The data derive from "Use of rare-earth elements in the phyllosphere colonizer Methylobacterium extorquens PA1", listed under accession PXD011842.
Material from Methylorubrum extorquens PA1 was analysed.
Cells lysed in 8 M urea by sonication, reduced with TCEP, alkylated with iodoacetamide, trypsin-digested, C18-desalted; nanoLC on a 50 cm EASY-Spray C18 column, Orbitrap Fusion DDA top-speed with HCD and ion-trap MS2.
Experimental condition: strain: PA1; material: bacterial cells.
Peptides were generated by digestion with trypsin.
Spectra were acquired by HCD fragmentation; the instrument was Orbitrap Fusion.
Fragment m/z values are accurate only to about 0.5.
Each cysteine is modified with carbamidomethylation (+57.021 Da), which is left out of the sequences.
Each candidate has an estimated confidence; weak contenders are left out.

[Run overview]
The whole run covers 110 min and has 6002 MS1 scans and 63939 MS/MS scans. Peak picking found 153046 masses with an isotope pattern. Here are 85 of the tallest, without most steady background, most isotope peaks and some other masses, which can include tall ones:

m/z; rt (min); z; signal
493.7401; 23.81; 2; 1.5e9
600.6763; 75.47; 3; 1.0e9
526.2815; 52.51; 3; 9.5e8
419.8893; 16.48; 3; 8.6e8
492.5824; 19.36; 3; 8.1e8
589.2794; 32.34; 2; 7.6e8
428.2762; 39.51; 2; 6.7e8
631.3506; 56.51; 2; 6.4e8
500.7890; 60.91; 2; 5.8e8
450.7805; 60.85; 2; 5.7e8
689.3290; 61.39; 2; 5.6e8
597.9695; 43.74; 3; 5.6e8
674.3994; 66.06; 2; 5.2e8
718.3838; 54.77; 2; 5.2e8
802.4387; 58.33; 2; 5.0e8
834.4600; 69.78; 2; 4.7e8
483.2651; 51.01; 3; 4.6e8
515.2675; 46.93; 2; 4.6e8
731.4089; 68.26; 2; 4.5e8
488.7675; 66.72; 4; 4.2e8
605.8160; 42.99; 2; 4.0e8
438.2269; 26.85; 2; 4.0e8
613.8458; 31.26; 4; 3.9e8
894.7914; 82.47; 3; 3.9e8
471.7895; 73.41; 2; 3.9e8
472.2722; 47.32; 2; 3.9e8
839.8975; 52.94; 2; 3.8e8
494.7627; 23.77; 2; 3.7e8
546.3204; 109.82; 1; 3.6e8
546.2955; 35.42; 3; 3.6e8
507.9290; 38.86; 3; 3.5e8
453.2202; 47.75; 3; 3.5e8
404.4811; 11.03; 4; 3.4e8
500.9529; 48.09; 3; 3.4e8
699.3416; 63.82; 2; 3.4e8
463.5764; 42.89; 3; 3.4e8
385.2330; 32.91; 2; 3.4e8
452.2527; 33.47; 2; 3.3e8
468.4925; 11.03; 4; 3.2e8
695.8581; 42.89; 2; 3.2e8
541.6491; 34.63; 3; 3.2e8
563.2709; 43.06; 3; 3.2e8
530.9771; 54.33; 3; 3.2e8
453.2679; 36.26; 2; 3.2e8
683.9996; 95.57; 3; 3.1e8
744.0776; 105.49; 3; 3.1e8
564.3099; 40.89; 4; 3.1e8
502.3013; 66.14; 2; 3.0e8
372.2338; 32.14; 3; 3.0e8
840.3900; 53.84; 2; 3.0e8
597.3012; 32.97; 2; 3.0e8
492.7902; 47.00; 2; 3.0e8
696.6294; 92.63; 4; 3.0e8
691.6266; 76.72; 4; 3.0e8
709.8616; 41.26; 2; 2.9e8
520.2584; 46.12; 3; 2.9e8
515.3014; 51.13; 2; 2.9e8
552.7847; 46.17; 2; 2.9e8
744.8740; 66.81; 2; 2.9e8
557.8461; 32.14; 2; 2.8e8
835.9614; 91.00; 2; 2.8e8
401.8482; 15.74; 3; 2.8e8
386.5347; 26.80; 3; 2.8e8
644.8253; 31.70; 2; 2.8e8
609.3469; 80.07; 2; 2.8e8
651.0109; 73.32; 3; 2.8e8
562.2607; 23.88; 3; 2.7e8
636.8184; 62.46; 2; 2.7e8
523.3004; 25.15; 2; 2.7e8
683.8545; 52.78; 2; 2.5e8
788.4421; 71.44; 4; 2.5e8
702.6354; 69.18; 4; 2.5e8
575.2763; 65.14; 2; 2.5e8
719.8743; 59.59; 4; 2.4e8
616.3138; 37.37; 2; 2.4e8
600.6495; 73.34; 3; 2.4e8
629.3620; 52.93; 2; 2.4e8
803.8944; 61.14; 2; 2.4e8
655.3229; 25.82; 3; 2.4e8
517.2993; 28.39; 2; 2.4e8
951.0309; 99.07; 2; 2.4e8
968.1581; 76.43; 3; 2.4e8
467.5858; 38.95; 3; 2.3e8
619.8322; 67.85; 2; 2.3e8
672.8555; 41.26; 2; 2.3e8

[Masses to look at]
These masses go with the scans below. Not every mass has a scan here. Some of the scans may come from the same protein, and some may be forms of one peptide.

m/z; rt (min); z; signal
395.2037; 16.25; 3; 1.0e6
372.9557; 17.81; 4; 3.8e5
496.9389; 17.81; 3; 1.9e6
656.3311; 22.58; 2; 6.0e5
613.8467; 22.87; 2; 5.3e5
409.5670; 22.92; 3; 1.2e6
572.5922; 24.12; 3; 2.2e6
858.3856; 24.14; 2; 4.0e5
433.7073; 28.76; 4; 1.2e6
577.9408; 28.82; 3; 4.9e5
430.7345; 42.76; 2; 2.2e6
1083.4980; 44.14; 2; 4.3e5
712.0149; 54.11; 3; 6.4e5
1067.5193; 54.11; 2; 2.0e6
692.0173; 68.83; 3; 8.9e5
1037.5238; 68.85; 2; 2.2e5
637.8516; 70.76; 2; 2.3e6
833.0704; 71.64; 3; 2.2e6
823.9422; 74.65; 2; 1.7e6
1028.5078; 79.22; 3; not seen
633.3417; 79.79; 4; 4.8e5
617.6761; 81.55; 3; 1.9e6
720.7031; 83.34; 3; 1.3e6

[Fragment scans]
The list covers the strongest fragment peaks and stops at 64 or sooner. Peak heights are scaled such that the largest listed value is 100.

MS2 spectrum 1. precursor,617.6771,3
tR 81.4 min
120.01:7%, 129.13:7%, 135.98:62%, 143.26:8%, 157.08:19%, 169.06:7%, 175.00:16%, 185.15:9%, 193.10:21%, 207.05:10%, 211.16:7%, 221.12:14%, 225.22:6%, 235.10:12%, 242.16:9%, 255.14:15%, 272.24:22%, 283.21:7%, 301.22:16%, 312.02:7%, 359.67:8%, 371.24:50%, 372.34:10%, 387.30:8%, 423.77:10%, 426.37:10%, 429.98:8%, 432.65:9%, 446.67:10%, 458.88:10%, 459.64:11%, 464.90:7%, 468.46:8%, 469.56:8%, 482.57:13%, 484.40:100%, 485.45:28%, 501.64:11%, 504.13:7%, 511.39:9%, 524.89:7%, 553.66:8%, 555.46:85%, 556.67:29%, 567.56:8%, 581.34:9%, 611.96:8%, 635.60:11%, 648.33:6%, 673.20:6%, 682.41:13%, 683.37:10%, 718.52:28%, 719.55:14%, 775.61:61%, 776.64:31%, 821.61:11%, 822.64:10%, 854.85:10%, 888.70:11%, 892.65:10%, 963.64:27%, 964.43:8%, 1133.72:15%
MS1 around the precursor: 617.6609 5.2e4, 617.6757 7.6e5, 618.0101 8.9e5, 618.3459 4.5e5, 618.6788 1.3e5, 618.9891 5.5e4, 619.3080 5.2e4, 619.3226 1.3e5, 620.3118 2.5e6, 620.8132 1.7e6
Possible sequences:
1) GSDIAHTPLALGYALVPR (0.99)
Peak annotations: y2 272.24, y3 371.24, y4 484.40, y5 555.46, y6 718.52, y7 775.61, y8 888.70, b6 581.34, b7 682.41, b9 892.65, b10 963.64, b10++ 482.57, b12 1133.72, b12++ 567.56, b3-H2O 242.16, b5-H2O 426.37, precursor-H2O+++ 611.96, imm(Y) 135.98, y3 iso1 372.34, y4 iso1 485.45, y6 iso1 719.55, y7 iso1 776.64

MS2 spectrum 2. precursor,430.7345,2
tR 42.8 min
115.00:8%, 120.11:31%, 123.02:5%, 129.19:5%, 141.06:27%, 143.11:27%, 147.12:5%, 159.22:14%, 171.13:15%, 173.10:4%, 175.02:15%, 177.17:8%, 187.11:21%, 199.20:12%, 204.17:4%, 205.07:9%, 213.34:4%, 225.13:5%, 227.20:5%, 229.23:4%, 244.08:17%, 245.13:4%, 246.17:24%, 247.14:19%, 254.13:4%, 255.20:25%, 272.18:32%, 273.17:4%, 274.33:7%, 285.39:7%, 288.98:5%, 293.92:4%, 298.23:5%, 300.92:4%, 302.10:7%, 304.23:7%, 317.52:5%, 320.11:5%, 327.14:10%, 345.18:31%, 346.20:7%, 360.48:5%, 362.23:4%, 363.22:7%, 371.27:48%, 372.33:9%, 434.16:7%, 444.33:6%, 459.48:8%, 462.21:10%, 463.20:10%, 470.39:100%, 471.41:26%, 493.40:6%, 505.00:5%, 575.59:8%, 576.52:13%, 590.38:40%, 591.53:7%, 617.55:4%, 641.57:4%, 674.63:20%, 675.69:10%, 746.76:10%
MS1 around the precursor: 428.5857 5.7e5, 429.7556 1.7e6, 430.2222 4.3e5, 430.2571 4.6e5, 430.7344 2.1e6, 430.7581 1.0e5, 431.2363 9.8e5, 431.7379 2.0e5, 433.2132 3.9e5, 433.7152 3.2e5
Possible sequences:
1) ADGFVVPR (0.99)
Peak annotations: y1 175.02, y2 272.18, y3 371.27, y4 470.39, b2 187.11, b3 244.08, y2-NH3 255.20, a2 159.22, a4 363.22, imm(F) 120.11, y3 iso1 372.33, y4 iso1 471.41

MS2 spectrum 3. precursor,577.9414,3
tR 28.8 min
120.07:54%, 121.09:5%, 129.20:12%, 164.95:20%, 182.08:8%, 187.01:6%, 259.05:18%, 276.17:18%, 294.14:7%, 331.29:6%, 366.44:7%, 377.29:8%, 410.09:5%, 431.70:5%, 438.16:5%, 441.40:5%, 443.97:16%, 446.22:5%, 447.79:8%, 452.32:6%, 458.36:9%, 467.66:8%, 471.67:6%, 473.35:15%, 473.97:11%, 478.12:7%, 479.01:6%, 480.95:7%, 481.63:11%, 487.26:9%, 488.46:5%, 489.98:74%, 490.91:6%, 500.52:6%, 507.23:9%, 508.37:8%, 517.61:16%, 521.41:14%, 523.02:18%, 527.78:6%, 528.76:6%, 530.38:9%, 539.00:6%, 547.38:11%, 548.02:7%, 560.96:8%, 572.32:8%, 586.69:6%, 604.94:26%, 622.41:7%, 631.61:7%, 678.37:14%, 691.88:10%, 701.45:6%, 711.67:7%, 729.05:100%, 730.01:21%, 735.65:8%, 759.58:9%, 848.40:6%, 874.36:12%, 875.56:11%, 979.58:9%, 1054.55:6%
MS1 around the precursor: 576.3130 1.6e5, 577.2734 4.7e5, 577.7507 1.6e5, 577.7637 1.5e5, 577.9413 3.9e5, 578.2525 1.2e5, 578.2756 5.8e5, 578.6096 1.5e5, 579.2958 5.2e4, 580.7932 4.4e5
Possible sequences:
1) FQTFDDPSHAKGPER (0.99)
Peak annotations: y4 458.36, y9++ 489.98, y10++ 547.38, y11++ 604.94, y12++ 678.37, y13++ 729.05, b2 276.17, b3 377.29, b2-NH3 259.05, b4-NH3 507.23, precursor-H2O+++ 572.32, imm(F) 120.07

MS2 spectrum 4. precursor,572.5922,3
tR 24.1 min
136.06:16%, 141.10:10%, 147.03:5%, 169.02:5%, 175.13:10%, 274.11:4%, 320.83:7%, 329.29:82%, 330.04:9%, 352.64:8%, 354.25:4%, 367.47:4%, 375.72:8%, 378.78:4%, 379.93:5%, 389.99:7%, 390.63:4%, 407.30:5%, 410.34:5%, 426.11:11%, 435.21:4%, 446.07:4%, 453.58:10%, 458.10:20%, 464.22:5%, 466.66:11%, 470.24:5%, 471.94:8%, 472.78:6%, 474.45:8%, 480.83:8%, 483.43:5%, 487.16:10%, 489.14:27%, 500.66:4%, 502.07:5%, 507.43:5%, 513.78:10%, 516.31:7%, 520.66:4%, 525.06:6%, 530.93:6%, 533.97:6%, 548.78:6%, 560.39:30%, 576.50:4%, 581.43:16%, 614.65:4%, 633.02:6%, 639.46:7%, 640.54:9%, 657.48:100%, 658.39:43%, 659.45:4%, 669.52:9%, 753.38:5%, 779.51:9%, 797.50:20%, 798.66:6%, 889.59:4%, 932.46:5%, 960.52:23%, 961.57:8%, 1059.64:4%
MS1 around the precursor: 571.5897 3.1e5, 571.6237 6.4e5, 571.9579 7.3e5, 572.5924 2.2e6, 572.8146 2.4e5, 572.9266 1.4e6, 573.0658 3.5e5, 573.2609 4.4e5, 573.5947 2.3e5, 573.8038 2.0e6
Possible sequences:
1) ADEHQSEYVPANAER (0.99)
Peak annotations: y1 175.13, y4 489.14, y5 560.39, y6 657.48, y6++ 329.29, y7++ 378.78, y9++ 525.06, b5 581.43, b7 797.50, b8 960.52, b8++ 480.83, b9 1059.64, b11++ 614.65, y6-H2O 639.46, b4-H2O 435.21, b7-H2O 779.51, b8-H2O++ 471.94, y6-NH3 or a6 640.54, imm(Y) 136.06, y6 iso1 658.39, b7 iso1 798.66, b8 iso1 961.57

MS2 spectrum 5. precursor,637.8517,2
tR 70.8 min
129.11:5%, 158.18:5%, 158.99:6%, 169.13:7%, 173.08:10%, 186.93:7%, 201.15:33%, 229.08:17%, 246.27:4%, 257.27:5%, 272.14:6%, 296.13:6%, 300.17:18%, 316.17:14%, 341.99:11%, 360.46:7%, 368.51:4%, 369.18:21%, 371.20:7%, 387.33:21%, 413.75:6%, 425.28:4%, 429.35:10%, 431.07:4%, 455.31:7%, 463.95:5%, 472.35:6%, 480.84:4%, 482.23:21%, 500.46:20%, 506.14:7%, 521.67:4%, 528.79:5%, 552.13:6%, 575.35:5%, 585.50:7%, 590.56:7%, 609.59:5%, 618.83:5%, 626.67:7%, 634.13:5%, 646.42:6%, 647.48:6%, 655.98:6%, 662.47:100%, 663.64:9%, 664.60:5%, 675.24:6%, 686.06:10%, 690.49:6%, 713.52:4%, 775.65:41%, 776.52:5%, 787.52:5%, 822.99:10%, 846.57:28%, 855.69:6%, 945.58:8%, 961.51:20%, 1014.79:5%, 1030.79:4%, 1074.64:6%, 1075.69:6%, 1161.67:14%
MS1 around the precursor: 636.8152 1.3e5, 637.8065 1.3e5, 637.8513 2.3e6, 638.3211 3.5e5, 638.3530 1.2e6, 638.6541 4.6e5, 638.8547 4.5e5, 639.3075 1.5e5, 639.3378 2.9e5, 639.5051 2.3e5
Possible sequences:
1) ISLDAISTDIAR (0.99)
Peak annotations: y2 246.27, y5 575.35, y6 662.47, y7 775.65, y8 846.57, y9 961.51, y10 1074.64, y11 1161.67, b2 201.15, b4 429.35, b5 500.46, y1-NH3 158.18, y2-NH3 229.08, b5-H2O 482.23, a2 173.08, a6 585.50, y6 iso1 663.64, y7 iso1 776.52

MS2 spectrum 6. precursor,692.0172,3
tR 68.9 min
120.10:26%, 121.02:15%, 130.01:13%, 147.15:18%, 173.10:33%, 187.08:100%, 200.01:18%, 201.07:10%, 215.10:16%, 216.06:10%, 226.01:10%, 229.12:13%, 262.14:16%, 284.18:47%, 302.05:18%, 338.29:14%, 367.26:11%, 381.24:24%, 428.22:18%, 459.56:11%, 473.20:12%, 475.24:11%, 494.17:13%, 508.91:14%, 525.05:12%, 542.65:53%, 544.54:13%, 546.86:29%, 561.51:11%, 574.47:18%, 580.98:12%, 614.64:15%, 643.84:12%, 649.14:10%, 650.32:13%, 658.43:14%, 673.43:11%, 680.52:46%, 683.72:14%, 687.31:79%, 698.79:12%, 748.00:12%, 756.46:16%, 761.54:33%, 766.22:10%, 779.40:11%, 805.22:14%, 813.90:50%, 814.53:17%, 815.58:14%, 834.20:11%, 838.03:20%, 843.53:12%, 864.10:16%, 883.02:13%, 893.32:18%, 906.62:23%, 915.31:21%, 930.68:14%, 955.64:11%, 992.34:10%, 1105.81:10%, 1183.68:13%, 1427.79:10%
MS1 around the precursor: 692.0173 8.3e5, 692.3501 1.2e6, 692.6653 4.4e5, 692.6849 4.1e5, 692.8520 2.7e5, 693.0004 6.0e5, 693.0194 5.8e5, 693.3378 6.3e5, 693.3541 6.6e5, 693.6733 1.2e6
Possible sequences:
1) DVSFPTISGSGPNGAIVHYR (0.99)
Peak annotations: y2 338.29, y3 475.24, y4 574.47, y5 687.31, y14 1427.79, y16++ 813.90, y18++ 930.68, b2 215.10, b3 302.05, b11++ 525.05, b3-H2O 284.18, a2 187.08, y10++ or y16+++ 542.65, imm(F) 120.10

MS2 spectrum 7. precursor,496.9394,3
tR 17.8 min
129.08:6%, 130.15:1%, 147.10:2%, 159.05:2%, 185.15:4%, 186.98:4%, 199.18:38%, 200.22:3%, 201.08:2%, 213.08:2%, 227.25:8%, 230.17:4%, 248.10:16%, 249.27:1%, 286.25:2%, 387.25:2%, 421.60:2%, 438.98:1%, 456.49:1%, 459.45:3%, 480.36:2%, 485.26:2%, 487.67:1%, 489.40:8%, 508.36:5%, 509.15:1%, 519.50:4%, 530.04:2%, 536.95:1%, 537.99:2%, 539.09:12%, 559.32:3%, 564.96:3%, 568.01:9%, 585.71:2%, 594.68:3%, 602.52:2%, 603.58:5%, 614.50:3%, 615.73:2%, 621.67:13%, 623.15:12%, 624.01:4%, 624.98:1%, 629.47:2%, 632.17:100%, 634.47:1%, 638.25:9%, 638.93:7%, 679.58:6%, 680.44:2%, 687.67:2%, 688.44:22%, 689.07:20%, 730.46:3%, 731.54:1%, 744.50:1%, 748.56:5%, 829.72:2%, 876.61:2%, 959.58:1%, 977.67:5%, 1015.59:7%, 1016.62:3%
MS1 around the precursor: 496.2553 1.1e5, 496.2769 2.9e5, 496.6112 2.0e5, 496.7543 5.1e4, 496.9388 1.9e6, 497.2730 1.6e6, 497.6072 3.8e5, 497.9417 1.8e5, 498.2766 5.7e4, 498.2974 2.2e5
Possible sequences:
1) LLGEVTKNDRDTK (0.99)
Peak annotations: y2 248.10, y4 519.50, y6 748.56, y7 876.61, y8 977.67, y8++ 489.40, y9++ 539.09, y10++ 603.58, y11++ 632.17, y12++ 688.44, b2 227.25, b11++ 621.67, y6-H2O 730.46, y11-H2O++ 623.15, a2 199.18, y6-H2O iso1 731.54

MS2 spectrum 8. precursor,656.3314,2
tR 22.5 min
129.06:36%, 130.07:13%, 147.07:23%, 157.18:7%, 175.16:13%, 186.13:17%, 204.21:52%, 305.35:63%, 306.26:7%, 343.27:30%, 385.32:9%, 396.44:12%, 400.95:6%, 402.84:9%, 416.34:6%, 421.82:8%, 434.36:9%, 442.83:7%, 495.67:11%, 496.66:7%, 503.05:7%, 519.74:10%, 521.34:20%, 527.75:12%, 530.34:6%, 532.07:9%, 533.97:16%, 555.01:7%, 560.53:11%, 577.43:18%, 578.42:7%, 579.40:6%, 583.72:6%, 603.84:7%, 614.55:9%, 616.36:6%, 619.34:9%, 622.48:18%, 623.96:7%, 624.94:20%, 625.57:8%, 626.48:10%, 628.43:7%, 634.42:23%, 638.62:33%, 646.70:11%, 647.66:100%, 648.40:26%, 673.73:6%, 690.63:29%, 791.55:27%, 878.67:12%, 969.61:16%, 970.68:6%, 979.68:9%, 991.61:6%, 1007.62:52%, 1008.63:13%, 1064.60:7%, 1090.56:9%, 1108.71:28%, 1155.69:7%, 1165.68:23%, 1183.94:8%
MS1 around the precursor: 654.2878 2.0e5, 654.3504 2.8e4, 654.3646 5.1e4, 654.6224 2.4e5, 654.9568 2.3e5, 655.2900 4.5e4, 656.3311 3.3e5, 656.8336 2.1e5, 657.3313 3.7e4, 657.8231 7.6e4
Possible sequences:
1) RADAYLTSETGK (0.99)
Peak annotations: y2 204.21, y3 305.35, y4 434.36, y5 521.34, y6 622.48, y9 969.61, y11 1155.69, b3 343.27, b5 577.43, b6 690.63, b7 791.55, b8 878.67, b9 1007.62, b10 1108.71, b10++ 555.01, b11 1165.68, y4-H2O 416.34, y10-H2O++ 533.97, b10-H2O 1090.56, a1 or y1-H2O 129.06, b7++ or b4-H2O 396.44, precursor-H2O++ 647.66, y9 iso1 970.68, b9 iso1 1008.63

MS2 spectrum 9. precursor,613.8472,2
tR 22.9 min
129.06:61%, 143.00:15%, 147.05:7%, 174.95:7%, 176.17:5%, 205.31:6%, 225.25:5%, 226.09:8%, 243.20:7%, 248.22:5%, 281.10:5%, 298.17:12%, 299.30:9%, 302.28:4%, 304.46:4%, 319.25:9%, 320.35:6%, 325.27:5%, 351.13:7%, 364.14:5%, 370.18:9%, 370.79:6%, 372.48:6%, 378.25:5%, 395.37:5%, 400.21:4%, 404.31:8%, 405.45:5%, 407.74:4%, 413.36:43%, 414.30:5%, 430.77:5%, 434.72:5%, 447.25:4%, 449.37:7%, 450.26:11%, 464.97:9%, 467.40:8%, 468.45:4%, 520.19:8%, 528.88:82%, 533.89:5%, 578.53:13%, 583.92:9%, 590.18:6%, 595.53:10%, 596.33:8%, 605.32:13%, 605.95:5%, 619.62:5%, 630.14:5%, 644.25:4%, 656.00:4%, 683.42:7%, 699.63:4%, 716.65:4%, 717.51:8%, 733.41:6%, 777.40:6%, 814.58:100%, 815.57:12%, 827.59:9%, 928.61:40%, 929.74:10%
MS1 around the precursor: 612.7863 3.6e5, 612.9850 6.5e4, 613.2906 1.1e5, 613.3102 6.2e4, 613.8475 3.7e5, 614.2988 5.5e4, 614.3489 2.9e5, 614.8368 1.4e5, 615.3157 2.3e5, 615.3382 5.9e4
Possible sequences:
1) AVKNPAEIAGTR (0.99)
Peak annotations: y4 404.31, y7 717.51, y8 814.58, y9 928.61, y9++ 464.97, y10++ 528.88, y11++ 578.53, b3 299.30, b4 413.36, b4-H2O 395.37, b4 iso1 414.30, y8 iso1 815.57, y9 iso1 929.74

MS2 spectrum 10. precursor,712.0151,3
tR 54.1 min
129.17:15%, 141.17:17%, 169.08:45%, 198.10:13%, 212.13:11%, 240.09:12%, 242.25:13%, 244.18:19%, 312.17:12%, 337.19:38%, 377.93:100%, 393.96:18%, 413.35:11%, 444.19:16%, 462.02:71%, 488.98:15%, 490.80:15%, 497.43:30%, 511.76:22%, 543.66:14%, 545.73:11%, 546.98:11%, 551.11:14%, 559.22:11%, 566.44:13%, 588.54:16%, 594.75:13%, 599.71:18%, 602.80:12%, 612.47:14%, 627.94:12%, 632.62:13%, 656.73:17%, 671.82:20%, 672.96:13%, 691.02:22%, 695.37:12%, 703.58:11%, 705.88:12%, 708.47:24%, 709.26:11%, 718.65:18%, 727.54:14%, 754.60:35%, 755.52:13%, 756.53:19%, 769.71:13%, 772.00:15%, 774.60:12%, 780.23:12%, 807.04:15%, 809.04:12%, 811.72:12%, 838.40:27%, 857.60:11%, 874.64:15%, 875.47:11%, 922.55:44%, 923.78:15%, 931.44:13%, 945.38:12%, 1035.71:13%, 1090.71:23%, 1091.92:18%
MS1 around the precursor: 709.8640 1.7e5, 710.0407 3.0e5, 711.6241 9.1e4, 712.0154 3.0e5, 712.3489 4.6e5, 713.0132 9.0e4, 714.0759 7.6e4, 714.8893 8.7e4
Possible sequences:
1) ASLDDDGAEAVPAPAPAAAPEAK (0.90)
Peak annotations: y4 444.19, y8 754.60, y8++ 377.93, y9++ 413.35, y10 922.55, y10++ 462.02, y11++ 497.43, y12 1090.71, y12++ 545.73, y15++ 695.37, b10 945.38, b15++ 691.02, y1-H2O 129.17, b2-H2O 141.17, a3 244.18, y8 iso1 755.52

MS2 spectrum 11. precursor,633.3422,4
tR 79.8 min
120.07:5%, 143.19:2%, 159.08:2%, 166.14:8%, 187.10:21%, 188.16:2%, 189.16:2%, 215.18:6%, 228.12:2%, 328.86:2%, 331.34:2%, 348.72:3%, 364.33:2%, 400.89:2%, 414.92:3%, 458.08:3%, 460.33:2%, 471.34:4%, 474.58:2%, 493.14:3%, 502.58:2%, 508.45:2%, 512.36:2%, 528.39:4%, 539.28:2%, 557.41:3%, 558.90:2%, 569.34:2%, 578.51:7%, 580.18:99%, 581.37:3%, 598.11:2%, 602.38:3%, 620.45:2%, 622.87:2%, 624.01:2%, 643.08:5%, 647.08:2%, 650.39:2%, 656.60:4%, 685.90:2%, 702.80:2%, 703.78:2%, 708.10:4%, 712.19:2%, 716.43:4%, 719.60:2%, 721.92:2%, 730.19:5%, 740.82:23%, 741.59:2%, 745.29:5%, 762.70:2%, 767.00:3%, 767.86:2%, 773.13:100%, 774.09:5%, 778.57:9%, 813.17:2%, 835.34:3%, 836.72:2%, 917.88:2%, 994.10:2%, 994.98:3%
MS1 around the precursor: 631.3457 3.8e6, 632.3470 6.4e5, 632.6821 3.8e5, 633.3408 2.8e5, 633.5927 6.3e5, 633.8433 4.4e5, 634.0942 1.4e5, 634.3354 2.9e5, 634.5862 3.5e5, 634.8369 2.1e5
Possible sequences:
1) TIPGGDRTMLGFETLTLAPIDRR (0.99)
Peak annotations: y2 331.34, y11++ 643.08, y12++ 716.43, y20+++ 740.82, y21+++ 773.13, b2 215.18, a2 187.10, imm(F) 120.07

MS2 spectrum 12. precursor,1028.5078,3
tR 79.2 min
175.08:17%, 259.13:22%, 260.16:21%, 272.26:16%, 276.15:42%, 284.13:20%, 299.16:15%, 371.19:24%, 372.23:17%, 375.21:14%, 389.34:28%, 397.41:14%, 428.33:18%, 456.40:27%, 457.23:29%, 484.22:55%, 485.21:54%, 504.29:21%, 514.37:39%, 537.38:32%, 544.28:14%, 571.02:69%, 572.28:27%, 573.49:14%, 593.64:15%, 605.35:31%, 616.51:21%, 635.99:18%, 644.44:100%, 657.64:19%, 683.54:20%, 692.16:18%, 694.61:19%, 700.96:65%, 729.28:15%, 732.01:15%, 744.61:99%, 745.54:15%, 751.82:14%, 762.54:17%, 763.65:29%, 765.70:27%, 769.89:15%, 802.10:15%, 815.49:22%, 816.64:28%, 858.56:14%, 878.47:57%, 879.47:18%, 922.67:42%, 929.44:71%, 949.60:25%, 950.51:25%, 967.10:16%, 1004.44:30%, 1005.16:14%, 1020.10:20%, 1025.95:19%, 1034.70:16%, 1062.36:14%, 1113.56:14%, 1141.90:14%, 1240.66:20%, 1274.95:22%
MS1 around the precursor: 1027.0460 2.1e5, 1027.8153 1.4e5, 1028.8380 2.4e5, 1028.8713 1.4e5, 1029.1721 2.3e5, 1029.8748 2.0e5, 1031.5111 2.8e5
Possible sequences:
1) ATDRTAQPGELFLIDSGAQYADGTTDITR (0.99)
Peak annotations: y1 175.08, y2 276.15, y3 389.34, y4 504.29, y5 605.35, y7 763.65, y8 878.47, y9 949.60, y11 1240.66, y28+++ 1005.16, b6 616.51, b7 744.61, b10++ 514.37, b11++ 571.02, b12++ 644.44, b13++ 700.96, b16++ 858.56, b18++ 922.67, y2-NH3 259.13, b7 iso1 745.54, y8 iso1 879.47

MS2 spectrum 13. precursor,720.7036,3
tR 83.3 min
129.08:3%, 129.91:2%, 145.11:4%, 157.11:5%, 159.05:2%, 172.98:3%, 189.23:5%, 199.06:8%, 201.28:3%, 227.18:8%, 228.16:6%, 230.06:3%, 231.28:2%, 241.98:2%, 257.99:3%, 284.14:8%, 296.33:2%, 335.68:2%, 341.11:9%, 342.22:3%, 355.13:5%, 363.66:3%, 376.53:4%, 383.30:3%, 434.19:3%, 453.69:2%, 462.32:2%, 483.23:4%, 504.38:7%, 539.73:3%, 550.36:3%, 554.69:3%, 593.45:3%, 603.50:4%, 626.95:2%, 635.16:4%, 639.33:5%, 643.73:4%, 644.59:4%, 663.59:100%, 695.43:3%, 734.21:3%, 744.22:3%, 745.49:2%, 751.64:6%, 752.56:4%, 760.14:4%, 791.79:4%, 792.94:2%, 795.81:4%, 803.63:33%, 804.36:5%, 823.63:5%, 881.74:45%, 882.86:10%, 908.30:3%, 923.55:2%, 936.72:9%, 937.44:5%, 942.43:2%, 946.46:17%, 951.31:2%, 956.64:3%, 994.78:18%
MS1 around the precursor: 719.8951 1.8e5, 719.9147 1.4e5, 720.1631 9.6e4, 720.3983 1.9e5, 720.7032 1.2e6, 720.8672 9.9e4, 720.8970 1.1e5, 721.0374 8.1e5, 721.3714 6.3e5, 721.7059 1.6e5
Possible sequences:
1) TAPEGVSEIAAVEALEDFRR (0.99)
Peak annotations: y4 593.45, y10++ 603.50, y12++ 695.43, y14++ 803.63, y16++ 881.74, y17++ 946.46, y18++ 994.78, b2 172.98, a2 145.11, b14++ or y18+++ 663.59

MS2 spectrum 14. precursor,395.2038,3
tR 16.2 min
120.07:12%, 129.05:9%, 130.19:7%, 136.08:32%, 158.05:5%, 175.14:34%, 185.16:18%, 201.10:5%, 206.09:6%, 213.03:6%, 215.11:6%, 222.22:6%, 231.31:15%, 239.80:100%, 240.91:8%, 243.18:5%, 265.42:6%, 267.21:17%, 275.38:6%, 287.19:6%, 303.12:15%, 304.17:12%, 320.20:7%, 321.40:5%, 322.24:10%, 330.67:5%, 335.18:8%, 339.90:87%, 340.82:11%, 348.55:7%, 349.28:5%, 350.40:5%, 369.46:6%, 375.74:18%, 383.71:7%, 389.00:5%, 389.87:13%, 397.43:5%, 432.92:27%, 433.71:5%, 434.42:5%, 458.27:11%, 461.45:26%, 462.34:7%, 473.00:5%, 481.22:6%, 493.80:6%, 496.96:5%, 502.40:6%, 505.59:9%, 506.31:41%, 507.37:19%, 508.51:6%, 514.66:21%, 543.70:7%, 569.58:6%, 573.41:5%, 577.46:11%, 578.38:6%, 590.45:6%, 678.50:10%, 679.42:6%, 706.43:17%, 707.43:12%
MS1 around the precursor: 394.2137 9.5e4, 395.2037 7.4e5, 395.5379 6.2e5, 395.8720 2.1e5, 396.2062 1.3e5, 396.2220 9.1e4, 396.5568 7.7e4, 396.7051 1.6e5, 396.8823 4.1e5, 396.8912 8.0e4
Possible sequences:
1) YRADAEFRR (0.99)
Peak annotations: y1 175.14, y3++ 239.80, y5 678.50, y5++ 339.90, y6++ 397.43, y7++ 432.92, b2 320.20, b4 506.31, b5 577.46, b6 706.43, b8++ 505.59, y3-NH3 461.45, imm(F) 120.07, imm(Y) 136.08, y3-NH3 iso1 462.34, b4 iso1 507.37

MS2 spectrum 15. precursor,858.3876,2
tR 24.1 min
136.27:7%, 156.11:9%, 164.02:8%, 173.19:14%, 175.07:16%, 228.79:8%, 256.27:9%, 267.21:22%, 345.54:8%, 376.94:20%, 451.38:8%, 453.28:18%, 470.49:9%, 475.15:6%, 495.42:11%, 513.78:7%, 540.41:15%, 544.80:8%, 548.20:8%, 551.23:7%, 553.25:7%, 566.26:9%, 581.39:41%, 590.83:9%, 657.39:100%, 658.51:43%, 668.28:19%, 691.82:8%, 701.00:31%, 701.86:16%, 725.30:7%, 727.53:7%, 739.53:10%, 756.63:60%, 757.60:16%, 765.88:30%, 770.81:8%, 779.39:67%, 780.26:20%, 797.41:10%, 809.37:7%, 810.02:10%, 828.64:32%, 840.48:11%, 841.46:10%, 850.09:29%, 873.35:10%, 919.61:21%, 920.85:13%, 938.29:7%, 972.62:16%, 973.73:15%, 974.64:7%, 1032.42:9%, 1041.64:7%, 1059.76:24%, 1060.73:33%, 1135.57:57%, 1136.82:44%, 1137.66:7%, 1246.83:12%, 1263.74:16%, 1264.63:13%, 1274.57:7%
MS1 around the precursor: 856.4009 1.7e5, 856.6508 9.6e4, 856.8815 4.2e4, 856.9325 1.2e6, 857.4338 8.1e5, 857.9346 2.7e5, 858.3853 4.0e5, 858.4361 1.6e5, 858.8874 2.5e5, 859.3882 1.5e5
The same neutral mass as scan 4, at another charge and at about the same time. The peaks in common include that scan's b5, b7, b9, y1 and y6.
Possible sequences:
1) ADEHQSEYVPANAER (0.99)
Peak annotations: y1 175.07, y6 657.39, y7 756.63, y8 919.61, y10 1135.57, y11 1263.74, y12++ 701.00, b4 453.28, b5 581.39, b6 668.28, b7 797.41, b9 1059.76, y7-NH3 739.53, b7-H2O 779.39, b9-H2O 1041.64, a5 553.25, imm(Y) 136.27, y6 iso1 658.51, y7 iso1 757.60, b7-H2O iso1 780.26, y11 iso1 1264.63

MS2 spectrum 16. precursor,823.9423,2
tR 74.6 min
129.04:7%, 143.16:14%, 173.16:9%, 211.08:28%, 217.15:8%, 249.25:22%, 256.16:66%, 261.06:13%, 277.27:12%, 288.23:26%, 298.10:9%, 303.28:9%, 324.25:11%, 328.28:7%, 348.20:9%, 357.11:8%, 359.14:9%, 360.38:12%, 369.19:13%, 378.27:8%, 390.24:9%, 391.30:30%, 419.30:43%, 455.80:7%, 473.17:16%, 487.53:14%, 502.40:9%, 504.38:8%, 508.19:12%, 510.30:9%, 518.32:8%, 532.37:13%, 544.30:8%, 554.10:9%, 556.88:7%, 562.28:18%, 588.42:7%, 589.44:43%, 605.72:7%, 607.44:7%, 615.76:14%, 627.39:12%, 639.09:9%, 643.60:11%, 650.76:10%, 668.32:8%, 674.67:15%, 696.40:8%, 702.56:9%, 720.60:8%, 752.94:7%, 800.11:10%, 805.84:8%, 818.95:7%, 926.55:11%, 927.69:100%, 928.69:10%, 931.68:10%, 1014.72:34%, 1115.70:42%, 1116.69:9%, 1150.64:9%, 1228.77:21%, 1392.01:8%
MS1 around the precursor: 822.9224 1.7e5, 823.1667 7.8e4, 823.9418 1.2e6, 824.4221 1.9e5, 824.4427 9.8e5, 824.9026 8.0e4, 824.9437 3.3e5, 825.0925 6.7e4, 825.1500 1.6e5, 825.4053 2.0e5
Possible sequences:
1) AALYLTSPQIDADLR (0.99)
Peak annotations: y2 288.23, y5 589.44, y6 702.56, y8 927.69, y9 1014.72, y10 1115.70, y11 1228.77, y12++ 696.40, y13++ 752.94, b2 143.16, b3 256.16, b4 419.30, b5 532.37, b7 720.60, a4 391.30, a5 504.38, y8 iso1 928.69, y10 iso1 1116.69

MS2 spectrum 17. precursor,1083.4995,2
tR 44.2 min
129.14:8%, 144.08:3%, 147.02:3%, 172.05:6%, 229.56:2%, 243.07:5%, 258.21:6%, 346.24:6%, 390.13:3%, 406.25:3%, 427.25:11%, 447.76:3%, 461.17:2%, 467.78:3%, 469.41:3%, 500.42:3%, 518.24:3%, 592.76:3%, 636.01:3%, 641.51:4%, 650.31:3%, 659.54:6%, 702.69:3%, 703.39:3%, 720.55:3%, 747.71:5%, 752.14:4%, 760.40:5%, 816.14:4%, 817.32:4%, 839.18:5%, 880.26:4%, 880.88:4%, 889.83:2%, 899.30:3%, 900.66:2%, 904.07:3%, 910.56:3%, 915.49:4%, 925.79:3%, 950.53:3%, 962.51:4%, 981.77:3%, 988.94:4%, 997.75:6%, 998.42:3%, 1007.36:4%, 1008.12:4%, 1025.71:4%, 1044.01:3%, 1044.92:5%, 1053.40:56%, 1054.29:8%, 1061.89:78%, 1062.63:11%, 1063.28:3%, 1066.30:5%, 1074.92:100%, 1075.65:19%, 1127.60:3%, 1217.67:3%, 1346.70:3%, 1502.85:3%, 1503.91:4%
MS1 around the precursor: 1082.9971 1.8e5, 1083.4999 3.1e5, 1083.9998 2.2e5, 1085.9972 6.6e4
Possible sequences: unassigned

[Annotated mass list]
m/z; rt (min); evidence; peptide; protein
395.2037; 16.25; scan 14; YRADAEFRR; Apolipoprotein A1/A4/E (A0AAX3WDI4)
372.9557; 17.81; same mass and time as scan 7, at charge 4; LLGEVTKNDRDTK; Apolipoprotein A1/A4/E (A0AAX3WDI4)
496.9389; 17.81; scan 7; LLGEVTKNDRDTK; Apolipoprotein A1/A4/E (A0AAX3WDI4)
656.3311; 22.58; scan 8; RADAYLTSETGK; Apolipoprotein A1/A4/E (A0AAX3WDI4)
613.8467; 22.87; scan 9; AVKNPAEIAGTR; Aminopeptidase (A0A2N9AJ98)
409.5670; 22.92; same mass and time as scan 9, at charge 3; AVKNPAEIAGTR; Aminopeptidase (A0A2N9AJ98)
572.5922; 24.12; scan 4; ADEHQSEYVPANAER; Aminopeptidase (A0A2N9AJ98)
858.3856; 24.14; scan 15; ADEHQSEYVPANAER; Aminopeptidase (A0A2N9AJ98)
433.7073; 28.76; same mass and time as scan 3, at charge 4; FQTFDDPSHAKGPER; Aminopeptidase (A0A2N9AJ98)
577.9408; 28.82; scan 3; FQTFDDPSHAKGPER; Aminopeptidase (A0A2N9AJ98)
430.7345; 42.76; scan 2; ADGFVVPR; Aminopeptidase (A0A2N9AJ98)
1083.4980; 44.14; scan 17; unassigned; -
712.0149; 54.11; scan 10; ASLDDDGAEAVPAPAPAAAPEAK; Apolipoprotein A1/A4/E (A0AAX3WDI4)
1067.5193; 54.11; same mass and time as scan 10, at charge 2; ASLDDDGAEAVPAPAPAAAPEAK; Apolipoprotein A1/A4/E (A0AAX3WDI4)
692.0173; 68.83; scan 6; DVSFPTISGSGPNGAIVHYR; Aminopeptidase (A0A2N9AJ98)
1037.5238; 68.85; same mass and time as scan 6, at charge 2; DVSFPTISGSGPNGAIVHYR; Aminopeptidase (A0A2N9AJ98)
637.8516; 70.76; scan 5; ISLDAISTDIAR; Apolipoprotein A1/A4/E (A0AAX3WDI4)
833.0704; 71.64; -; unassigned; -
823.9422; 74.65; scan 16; AALYLTSPQIDADLR; Aminopeptidase (A0A2N9AJ98)
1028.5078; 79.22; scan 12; ATDRTAQPGELFLIDSGAQYADGTTDITR; Aminopeptidase (A0A2N9AJ98)
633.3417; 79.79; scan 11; TIPGGDRTMLGFETLTLAPIDRR; Aminopeptidase (A0A2N9AJ98)
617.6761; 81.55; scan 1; GSDIAHTPLALGYALVPR; Aminopeptidase (A0A2N9AJ98)
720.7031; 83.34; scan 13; TAPEGVSEIAAVEALEDFRR; Aminopeptidase (A0A2N9AJ98)

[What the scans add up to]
- Scans 1, 2, 3, 4, 6, 9, 11, 12, 13, 15 and 16: 10 peptides of Aminopeptidase (TK0001_0833, A0A2N9AJ98, Methylorubrum extorquens). These scans cover residues 8-22, 35-57, 219-236, 240-254, 317-328, 348-367, 374-393, 397-425 and 540-562 of its 612 residues.
- Scans 5, 7, 8, 10 and 14: 5 peptides of Apolipoprotein A1/A4/E (KEC54_25680, A0AAX3WDI4, Methylorubrum extorquens). These scans cover residues 2661-2683, 2689-2700, 2742-2750 and 2762-2786 of its 2801 residues.